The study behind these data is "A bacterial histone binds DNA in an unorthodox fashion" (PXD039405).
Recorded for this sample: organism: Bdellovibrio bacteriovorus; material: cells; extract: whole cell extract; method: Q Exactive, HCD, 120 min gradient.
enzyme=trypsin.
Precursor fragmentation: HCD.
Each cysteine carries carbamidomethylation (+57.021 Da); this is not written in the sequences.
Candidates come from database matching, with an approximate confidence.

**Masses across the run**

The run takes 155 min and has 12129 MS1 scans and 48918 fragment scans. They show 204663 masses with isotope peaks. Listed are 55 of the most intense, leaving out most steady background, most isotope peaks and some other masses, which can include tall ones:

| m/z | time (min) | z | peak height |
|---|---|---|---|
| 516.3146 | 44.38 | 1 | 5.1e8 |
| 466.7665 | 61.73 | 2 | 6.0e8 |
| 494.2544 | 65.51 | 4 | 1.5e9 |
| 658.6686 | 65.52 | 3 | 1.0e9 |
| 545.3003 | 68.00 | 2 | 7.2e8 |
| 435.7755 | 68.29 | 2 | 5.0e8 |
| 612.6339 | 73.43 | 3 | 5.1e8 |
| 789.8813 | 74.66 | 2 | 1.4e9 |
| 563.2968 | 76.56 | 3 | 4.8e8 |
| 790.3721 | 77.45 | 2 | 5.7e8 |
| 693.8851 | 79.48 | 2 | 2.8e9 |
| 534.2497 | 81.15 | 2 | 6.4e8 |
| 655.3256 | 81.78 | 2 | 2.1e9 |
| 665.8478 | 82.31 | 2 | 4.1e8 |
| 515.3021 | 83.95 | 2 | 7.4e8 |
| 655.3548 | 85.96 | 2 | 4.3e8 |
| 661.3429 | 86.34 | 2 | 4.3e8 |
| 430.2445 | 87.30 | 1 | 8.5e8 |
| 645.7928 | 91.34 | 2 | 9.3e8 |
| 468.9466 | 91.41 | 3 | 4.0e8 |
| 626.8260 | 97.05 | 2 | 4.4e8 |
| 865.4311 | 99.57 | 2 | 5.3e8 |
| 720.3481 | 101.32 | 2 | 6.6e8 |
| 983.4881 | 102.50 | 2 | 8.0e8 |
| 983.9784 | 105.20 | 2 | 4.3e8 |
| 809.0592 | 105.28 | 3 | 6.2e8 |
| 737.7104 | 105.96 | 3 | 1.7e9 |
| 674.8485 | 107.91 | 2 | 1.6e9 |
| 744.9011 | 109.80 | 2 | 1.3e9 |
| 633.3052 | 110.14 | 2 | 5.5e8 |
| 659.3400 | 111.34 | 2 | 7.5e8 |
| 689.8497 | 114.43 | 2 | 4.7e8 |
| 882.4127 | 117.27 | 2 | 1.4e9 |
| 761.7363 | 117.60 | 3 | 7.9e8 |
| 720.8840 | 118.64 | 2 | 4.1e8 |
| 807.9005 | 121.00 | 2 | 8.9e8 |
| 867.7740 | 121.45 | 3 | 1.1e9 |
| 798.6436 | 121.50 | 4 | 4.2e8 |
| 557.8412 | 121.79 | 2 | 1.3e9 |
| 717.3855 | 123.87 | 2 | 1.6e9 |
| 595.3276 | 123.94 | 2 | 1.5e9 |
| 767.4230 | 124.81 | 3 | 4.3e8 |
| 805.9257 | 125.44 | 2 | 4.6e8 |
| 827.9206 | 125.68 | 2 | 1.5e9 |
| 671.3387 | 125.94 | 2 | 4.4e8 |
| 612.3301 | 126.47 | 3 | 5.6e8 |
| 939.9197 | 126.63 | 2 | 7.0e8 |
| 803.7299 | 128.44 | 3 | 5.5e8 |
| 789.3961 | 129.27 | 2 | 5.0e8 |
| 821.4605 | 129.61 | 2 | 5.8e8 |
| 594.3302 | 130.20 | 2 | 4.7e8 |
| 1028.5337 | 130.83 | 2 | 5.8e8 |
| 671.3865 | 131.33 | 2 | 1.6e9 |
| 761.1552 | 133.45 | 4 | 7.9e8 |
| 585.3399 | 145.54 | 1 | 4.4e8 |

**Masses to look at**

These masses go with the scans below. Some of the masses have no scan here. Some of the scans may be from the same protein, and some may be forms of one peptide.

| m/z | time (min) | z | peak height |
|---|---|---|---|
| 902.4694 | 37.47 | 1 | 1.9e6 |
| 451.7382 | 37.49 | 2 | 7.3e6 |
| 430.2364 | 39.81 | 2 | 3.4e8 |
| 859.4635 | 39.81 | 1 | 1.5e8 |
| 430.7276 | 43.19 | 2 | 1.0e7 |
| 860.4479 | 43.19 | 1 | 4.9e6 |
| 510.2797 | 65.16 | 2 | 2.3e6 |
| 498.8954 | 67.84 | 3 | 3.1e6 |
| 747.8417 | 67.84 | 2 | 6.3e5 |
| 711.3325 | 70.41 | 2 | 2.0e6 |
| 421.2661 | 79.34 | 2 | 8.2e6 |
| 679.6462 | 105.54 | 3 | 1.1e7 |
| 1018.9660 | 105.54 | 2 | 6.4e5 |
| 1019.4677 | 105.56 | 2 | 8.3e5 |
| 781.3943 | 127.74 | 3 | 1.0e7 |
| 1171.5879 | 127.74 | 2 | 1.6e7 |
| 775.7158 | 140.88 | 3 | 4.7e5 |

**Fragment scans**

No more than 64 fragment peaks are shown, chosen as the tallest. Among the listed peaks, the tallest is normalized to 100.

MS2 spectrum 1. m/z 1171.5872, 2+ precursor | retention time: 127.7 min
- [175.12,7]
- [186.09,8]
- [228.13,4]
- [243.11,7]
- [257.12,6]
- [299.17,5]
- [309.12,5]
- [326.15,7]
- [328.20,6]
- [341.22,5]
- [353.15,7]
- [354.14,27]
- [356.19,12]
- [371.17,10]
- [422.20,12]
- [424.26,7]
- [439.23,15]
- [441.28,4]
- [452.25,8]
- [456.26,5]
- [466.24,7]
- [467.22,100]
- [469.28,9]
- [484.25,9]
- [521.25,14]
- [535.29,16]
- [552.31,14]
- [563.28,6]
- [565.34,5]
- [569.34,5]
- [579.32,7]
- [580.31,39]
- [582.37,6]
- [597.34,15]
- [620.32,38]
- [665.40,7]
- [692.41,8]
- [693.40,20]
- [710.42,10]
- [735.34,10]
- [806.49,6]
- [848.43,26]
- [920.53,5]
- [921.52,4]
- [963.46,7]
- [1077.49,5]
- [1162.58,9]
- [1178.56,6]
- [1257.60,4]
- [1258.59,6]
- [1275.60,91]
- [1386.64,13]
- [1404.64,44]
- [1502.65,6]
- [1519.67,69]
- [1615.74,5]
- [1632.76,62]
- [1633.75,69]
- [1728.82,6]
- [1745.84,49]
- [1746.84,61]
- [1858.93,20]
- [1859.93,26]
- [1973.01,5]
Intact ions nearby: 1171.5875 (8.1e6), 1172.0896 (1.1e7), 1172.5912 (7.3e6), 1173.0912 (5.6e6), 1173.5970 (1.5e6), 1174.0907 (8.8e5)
Labelled peaks: y1 = 175.12; y4 = 521.25; y5 = 620.32; y6 = 735.34; y7 = 848.43; y8 = 963.46; y9 = 1077.49; y10 = 1178.56; y11 = 1275.60; y12 = 1404.64; y13 = 1519.67; y14 = 1632.76; y15 = 1745.84; y16 = 1858.93; b2 = 186.09; b3 = 257.12; b4 = 371.17; b5 = 484.25; b6 = 597.34; b7 = 710.42; y12-H2O = 1386.64; y13-NH3 = 1502.65; y14-NH3 = 1615.74; y15-NH3 = 1728.82; b4-H2O = 353.15; b4-NH3 = 354.14; b5-H2O = 466.24; b5-NH3 = 467.22; b6-H2O = 579.32; b6-NH3 = 580.31; b7-H2O = 692.41; b7-NH3 = 693.40; b9-H2O = 920.53; a5 = 456.26; a6 = 569.34; parent-H2O^2+ = 1162.58; int(NL) = 228.13; int(GAN) = 243.11; int(ANL) = 299.17; int(NLL) = 341.22; int(GANL) = 356.19; y14 isotope = 1633.75; y15 isotope = 1746.84; y16 isotope = 1859.93
Proposed peptide: QGANLLLLDEPTNDLDVNTMR
ID confidence: 99%
Next best: nothing close

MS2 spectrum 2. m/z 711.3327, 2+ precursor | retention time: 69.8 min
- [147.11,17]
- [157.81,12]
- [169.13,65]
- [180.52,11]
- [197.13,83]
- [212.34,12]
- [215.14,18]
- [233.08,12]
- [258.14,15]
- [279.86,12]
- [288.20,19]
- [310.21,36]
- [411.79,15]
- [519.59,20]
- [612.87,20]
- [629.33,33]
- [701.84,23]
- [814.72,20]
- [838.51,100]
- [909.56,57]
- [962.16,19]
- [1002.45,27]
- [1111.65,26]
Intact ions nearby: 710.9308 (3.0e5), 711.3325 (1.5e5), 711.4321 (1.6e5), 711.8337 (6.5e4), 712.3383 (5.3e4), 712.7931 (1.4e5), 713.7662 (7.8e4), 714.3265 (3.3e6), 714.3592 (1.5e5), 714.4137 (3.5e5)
Labelled peaks: -
Proposed peptide: unidentified

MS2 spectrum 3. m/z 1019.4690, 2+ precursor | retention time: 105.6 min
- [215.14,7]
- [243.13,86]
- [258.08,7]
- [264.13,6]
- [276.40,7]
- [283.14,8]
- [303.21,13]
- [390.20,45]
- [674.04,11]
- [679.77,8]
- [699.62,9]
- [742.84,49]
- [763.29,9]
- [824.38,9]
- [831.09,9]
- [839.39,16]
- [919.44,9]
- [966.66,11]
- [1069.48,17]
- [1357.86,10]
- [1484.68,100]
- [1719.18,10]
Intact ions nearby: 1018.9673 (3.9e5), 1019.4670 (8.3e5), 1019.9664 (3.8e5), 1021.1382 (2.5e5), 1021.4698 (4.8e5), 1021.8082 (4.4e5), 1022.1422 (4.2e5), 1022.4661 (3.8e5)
Labelled peaks: y2 = 303.21; y6 = 839.39; y12 = 1484.68; y12^2+ = 742.84; y13^2+ = 824.38; b2 = 243.13; b3 = 390.20; b9 = 1069.48; a2 = 215.14
Proposed peptide: IEFYPGNFTEYEEDRK selected as M+1
ID confidence: 90%
Next best: nothing close

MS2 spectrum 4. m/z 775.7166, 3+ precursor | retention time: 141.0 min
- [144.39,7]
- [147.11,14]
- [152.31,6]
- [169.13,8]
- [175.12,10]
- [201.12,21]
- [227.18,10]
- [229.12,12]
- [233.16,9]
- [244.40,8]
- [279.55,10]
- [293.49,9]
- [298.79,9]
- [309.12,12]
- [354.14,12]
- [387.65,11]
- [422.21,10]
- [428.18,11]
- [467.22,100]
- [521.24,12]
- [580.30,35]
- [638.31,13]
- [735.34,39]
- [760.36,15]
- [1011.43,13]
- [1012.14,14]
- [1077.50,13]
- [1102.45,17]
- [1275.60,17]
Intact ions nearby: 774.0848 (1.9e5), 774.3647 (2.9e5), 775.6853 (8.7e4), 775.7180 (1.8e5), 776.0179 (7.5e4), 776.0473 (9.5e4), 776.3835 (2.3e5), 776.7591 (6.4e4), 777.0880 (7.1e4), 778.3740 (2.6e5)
Relative to scan 1, the neutral mass is about 17.03 Da lighter. Shared peaks include that scan's y1, y4, y6, y9 and y11. Moved by the same mass: scan 1's b4 to 354.14, b5 to 467.22, b6 to 580.30.
Labelled peaks: y1 = 175.12; y4 = 521.24; y6 = 735.34; y9 = 1077.50; y11 = 1275.60; y11^2+ = 638.31; b4 = 354.14; b5 = 467.22; b6 = 580.30; int(LD-CO) = 201.12; int(LL) = 227.18; int(LD) = 229.12; int(PTND) = 428.18
Proposed peptide: [Gln->pyro-Glu]-QGANLLLLDEPTNDLDVNTMR
ID confidence: 90%
Next best: nothing close

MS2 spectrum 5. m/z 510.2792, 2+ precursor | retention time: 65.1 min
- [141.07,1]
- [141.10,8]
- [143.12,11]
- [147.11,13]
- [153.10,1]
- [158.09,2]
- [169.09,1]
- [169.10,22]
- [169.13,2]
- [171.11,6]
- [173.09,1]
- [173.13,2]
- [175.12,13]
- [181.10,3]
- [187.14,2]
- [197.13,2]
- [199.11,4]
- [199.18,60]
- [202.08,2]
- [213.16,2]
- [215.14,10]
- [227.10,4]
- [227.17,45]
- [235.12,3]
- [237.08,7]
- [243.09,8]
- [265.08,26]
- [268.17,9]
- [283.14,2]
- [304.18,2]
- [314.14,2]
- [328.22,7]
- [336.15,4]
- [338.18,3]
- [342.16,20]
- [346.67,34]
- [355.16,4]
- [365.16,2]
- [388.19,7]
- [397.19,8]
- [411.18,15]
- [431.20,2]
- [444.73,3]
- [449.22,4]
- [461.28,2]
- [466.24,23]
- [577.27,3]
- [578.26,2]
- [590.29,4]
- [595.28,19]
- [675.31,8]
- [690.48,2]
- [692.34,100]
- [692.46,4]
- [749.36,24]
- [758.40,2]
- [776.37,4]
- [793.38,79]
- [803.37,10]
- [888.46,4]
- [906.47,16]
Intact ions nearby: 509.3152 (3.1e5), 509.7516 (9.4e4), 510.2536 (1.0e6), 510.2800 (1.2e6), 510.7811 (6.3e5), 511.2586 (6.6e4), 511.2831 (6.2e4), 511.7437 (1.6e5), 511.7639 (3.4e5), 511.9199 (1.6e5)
Labelled peaks: y1 = 175.12; y2 = 338.18; y3 = 466.24; y4 = 595.28; y5 = 692.34; y5^2+ = 346.67; y6 = 793.38; y6^2+ = 397.19; y7 = 906.47; b2 = 227.17; b3 = 328.22; y1-NH3 = 158.09; y3-NH3 = 449.22; y4-H2O = 577.27; y5-NH3 = 675.31; y6-H2O^2+ = 388.19; y7-H2O = 888.46; y7-H2O^2+ = 444.73; a2 = 199.18; int(TP-CO) = 171.11; int(TP-H2O) = 181.10; int(LT-CO) = 187.14; int(LT-H2O) = 197.13; int(TP) = 199.11; int(LT) = 215.14; int(PE) = 227.10; int(PEQ) = 355.16
Proposed peptide: ILTPEQYR
ID confidence: 90%
Next best: LLTPEQYR (prob. 10%)

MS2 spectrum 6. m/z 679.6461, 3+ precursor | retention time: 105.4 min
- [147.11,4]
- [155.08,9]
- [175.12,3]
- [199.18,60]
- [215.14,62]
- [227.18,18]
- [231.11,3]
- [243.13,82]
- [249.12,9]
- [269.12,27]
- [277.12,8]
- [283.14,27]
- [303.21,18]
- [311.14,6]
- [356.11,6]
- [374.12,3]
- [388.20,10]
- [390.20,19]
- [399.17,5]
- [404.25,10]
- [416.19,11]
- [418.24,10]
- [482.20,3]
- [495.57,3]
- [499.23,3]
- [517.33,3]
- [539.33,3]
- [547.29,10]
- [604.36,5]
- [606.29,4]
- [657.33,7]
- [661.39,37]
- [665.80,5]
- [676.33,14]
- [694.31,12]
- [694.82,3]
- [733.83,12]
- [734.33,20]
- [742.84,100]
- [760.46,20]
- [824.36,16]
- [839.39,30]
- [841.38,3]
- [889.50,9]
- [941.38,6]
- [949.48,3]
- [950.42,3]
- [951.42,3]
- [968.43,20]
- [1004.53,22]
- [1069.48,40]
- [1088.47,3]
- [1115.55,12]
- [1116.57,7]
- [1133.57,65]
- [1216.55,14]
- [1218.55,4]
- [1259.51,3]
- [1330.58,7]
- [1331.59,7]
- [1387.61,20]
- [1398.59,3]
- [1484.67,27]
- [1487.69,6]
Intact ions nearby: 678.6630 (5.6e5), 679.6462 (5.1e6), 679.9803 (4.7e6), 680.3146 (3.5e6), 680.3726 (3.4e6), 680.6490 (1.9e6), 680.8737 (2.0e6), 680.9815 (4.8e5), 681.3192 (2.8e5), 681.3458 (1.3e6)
Labelled peaks: y1 = 147.11; y2 = 303.21; y3 = 418.24; y4 = 547.29; y5 = 676.33; y6 = 839.39; y9 = 1216.55; y10 = 1330.58; y10^2+ = 665.80; y11 = 1387.61; y11^2+ = 694.31; y12 = 1484.67; y12^2+ = 742.84; y13^2+ = 824.36; b2 = 243.13; b3 = 390.20; b9 = 1069.48; y7-H2O = 950.42; y12-H2O^2+ = 733.83; y12-NH3^2+ = 734.33; b8-NH3 = 951.42; a2 = 215.14; int(PG) = 155.08; int(FT-H2O) = 231.11; int(FT) = 249.12; int(PGN) = 269.12; int(EF) = 277.12; int(FY-CO) = 283.14; int(FY) = 311.14; int(EED-H2O) = 356.11; int(EED) = 374.12; int(PGNF) = 416.19; y10 isotope = 1331.59
Proposed peptide: IEFYPGNFTEYEEDRK
ID confidence: 99%
Next best: nothing close
Likely interfering peptide: LIEDEVGSISGLK [z=2] - b2 = 227.18; y4 = 404.25; y5 = 517.33; y6 = 604.36; y7 = 661.39; y8 = 760.46; y9 = 889.50; y10 = 1004.53; y11 = 1133.57

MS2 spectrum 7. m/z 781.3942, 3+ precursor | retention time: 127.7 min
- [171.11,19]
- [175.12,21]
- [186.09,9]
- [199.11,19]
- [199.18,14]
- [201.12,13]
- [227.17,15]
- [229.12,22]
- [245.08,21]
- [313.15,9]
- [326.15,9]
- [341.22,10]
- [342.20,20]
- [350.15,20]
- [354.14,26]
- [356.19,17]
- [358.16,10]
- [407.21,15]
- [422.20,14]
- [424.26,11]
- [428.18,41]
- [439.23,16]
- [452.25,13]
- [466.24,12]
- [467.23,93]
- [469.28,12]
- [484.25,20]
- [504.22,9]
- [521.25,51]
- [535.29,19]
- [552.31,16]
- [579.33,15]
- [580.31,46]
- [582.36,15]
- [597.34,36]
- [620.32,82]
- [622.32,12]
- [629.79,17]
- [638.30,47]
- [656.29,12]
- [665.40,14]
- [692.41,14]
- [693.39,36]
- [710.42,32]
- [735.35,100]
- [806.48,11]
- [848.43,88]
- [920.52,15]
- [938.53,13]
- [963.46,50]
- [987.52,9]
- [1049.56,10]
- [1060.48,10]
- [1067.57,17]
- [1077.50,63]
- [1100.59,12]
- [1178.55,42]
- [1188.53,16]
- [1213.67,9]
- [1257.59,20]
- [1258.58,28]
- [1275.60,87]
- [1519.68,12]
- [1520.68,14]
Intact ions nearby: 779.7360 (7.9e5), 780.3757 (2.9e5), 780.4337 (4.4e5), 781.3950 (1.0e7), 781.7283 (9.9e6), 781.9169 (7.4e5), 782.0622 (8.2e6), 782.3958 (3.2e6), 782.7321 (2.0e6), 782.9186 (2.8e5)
Same neutral mass as scan 1, in a different charge state and at about the same time. The peaks in common include that scan's y5, y6, y7, y8, y9, y10, y11 and y13.
Labelled peaks: y1 = 175.12; y3 = 407.21; y4 = 521.25; y5 = 620.32; y6 = 735.35; y7 = 848.43; y8 = 963.46; y9 = 1077.50; y10 = 1178.55; y11 = 1275.60; y11^2+ = 638.30; y13 = 1519.68; b2 = 186.09; b5 = 484.25; b6 = 597.34; b7 = 710.42; b9 = 938.53; b10 = 1067.57; y4-NH3 = 504.22; y9-NH3 = 1060.48; y11-H2O = 1257.59; y11-NH3 = 1258.58; y11-NH3^2+ = 629.79; b4-NH3 = 354.14; b5-H2O = 466.24; b5-NH3 = 467.23; b6-H2O = 579.33; b6-NH3 = 580.31; b7-H2O = 692.41; b7-NH3 = 693.39; b8-NH3 = 806.48; b9-H2O = 920.52; b10-H2O = 1049.56; int(PT-CO) = 171.11; int(PT) = 199.11; int(LL-CO) = 199.18; int(LD-CO) = 201.12; int(LL) = 227.17; int(LD) = 229.12; int(DE) = 245.08; int(PTN) = 313.15; int(NLL) = 341.22; int(LLD) = 342.20; int(GANL) = 356.19; int(LDE) = 358.16; int(PTND) = 428.18; int(PTNDLD) = 656.29; y13 isotope = 1520.68
Proposed peptide: QGANLLLLDEPTNDLDVNTMR
ID confidence: 99%
Next best: nothing close

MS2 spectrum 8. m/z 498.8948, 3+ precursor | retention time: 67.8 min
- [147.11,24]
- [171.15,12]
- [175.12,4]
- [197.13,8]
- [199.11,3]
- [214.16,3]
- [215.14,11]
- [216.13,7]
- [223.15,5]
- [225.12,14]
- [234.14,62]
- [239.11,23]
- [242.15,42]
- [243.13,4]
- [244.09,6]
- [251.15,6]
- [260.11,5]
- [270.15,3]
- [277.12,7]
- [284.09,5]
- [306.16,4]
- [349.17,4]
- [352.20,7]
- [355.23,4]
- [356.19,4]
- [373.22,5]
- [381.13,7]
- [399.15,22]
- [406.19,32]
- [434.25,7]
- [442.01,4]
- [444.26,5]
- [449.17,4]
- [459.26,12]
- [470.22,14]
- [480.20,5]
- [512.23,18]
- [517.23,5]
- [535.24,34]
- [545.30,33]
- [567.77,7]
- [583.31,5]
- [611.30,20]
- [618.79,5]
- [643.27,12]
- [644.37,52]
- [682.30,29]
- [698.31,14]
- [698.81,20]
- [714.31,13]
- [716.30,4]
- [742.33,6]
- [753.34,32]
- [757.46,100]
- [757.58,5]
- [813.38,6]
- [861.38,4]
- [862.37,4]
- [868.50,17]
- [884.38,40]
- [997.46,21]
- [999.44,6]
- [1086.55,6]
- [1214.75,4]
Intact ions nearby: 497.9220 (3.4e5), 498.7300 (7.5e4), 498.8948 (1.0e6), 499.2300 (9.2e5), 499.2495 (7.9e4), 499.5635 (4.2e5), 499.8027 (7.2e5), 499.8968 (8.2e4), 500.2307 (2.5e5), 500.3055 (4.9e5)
Labelled peaks: y1 = 147.11; y2 = 234.14; y3 = 349.17; y4 = 406.19; y5 = 535.24; y6 = 682.30; y7 = 753.34; y8 = 884.38; y9 = 997.46; y10^2+ = 567.77; y12^2+ = 698.31; b2 = 260.11; b5 = 611.30; b5^2+ = 306.16; b6 = 742.33; b7 = 813.38; y2-H2O = 216.13; y5-H2O = 517.23; b4-H2O = 480.20; int(THI) = 352.20; int(CTH-H2O) = 381.13; int(CTH) = 399.15; int(FEGD) = 449.17; int(CTHI) = 512.23; y12^2+ isotope = 698.81
Proposed peptide: VCTHIMAFEGDSK
ID confidence: 99%
Next best: nothing close
Likely interfering peptide: IQIVTAPTR [z=2] - y1 = 175.12; b2 = 242.15; b3 = 355.23; y3 = 373.22; y4 = 444.26; y5 = 545.30; y6 = 644.37; y7 = 757.46

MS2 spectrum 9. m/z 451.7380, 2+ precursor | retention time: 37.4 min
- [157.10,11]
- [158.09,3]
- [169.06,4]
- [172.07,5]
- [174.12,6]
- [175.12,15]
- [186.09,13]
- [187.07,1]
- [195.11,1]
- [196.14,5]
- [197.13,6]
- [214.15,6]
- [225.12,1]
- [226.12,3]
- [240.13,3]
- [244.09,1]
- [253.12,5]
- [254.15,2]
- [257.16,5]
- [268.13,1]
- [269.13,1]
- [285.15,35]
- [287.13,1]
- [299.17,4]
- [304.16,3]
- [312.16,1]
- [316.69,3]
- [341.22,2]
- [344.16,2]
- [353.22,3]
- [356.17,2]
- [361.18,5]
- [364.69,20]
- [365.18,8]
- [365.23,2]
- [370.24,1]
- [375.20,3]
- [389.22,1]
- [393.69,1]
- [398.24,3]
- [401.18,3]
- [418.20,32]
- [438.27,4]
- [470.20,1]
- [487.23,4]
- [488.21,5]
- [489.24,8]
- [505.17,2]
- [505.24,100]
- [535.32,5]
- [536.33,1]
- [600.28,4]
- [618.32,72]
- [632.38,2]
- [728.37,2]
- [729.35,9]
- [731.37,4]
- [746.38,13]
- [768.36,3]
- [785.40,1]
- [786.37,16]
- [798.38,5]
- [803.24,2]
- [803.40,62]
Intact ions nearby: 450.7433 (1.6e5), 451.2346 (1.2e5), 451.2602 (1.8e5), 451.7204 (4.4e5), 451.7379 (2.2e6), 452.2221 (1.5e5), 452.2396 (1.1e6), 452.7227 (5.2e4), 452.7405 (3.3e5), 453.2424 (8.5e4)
Labelled peaks: y1 = 175.12; y2 = 304.16; y3 = 361.18; y4 = 418.20; y5 = 505.24; y5^2+ = 253.12; y6 = 618.32; y7 = 746.38; y8 = 803.40; b2 = 157.10; b3 = 285.15; b4 = 398.24; y1-NH3 = 158.09; y2-NH3 = 287.13; y3-NH3 = 344.16; y4-NH3 = 401.18; y5-H2O = 487.23; y5-NH3 = 488.21; y7-NH3 = 729.35; y7-H2O^2+ = 364.69; y7-NH3^2+ = 365.18; y8-NH3 = 786.37; y8-NH3^2+ = 393.69; b3-NH3 = 268.13; a3 = 257.16; a4 = 370.24; int(GE-H2O) = 169.06; int(GQ) = 186.09; int(GE) = 187.07; int(GGE) = 244.09; int(GQL) = 299.17
Proposed peptide: VGQLSGGER
ID confidence: 99%
Next best: nothing close

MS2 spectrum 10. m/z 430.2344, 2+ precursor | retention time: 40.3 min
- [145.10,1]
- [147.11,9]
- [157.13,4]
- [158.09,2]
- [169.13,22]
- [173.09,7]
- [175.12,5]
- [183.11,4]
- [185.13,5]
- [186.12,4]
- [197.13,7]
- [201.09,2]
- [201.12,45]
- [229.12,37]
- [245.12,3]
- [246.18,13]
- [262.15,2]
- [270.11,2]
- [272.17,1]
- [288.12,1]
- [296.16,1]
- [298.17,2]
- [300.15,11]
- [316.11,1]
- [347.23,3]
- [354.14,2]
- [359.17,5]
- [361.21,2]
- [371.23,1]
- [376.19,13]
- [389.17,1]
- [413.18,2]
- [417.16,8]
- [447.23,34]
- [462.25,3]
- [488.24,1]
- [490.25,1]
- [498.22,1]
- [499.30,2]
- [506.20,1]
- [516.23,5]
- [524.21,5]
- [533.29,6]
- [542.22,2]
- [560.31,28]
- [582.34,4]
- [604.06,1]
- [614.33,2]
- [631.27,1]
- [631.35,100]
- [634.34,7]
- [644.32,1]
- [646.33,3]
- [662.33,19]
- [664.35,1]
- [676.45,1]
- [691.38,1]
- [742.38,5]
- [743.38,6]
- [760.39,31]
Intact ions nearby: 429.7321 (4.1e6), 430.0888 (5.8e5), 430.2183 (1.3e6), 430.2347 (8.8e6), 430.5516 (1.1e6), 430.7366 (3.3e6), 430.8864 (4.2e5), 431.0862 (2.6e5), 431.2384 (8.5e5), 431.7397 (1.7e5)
Labelled peaks: y1 = 175.12; y2 = 262.15; y3 = 376.19; y4 = 447.23; y5 = 560.31; y6 = 631.35; y7 = 760.39; b2 = 229.12; b3 = 300.15; y1-NH3 = 158.09; y2-NH3 = 245.12; y3-NH3 = 359.17; y7-H2O = 742.38; a2 = 201.12; int(AL-CO) = 157.13; int(EA-CO) = 173.09; int(AL) = 185.13; int(EA) = 201.09
Proposed peptide: VEALANSR
ID confidence: 99%
Next best: nothing close

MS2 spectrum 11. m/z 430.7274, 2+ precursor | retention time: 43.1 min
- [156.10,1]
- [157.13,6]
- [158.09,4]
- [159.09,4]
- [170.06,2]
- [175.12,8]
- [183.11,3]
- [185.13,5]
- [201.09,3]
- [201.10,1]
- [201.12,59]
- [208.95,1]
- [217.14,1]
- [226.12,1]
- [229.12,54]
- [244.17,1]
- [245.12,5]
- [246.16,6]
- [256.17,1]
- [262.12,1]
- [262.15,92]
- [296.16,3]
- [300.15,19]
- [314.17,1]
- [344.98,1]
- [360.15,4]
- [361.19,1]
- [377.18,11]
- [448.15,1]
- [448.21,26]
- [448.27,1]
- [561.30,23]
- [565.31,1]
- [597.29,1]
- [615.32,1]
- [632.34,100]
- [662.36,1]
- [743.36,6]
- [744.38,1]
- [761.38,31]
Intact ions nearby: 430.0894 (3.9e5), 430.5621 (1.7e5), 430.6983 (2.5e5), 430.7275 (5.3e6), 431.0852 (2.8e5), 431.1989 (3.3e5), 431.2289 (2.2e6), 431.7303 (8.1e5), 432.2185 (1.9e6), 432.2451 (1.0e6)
Against scan 10, the neutral mass is about 0.99 Da heavier. Shared peaks include scan 10's b2, b3, y1 and y2. Moved by the same mass: scan 10's y3 to 377.18, y4 to 448.21, y5 to 561.30, y6 to 632.34, y7 to 761.38.
Labelled peaks: y1 = 175.12; y2 = 262.15; y3 = 377.18; y4 = 448.21; y5 = 561.30; y6 = 632.34; y7 = 761.38; b2 = 229.12; b3 = 300.15; y1-NH3 = 158.09; y2-NH3 = 245.12; y3-NH3 = 360.15; y7-H2O = 743.36; a2 = 201.12; int(AL-CO) = 157.13; int(AL) = 185.13; int(EA) = 201.09; int(ALA) = 256.17; int(EAL-H2O) = 296.16; int(EAL) = 314.17
Proposed peptide: VEALAN[Deamidated]SR
ID confidence: 99%
Next best: nothing close

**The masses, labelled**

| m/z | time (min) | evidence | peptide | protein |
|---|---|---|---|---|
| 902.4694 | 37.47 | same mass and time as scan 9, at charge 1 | VGQLSGGER | ettA |
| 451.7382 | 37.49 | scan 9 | VGQLSGGER | ettA |
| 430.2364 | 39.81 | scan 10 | VEALANSR | Major outer membrane protein (Q6MQN4) |
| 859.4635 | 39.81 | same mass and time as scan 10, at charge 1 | VEALANSR | Major outer membrane protein (Q6MQN4) |
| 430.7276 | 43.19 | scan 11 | VEALAN[Deamidated]SR | Major outer membrane protein (Q6MQN4) |
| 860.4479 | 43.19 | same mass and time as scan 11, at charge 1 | VEALAN[Deamidated]SR | Major outer membrane protein (Q6MQN4) |
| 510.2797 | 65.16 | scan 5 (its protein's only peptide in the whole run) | ILTPEQYR | msrB (rests on one peptide) |
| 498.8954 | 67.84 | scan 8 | VCTHIMAFEGDSK | ettA |
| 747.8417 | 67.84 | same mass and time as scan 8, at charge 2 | VCTHIMAFEGDSK | ettA |
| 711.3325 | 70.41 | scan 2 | not assigned | - |
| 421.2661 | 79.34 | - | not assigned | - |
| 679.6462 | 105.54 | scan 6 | IEFYPGNFTEYEEDRK | ettA |
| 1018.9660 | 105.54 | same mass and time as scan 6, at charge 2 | IEFYPGNFTEYEEDRK | ettA |
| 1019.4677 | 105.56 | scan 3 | IEFYPGNFTEYEEDRK selected as M+1 | ettA |
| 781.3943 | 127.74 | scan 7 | QGANLLLLDEPTNDLDVNTMR | ettA |
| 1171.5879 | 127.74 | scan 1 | QGANLLLLDEPTNDLDVNTMR | ettA |
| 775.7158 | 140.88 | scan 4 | [Gln->pyro-Glu]-QGANLLLLDEPTNDLDVNTMR | ettA |

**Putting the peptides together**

- Scans 1, 3, 4, 6, 7, 8 and 9: 4 peptides of Energy-dependent translational throttle protein EttA (ettA, Q6MNC7). These scans cover residues 446-454, 465-485 and 511-539 of its 556 residues.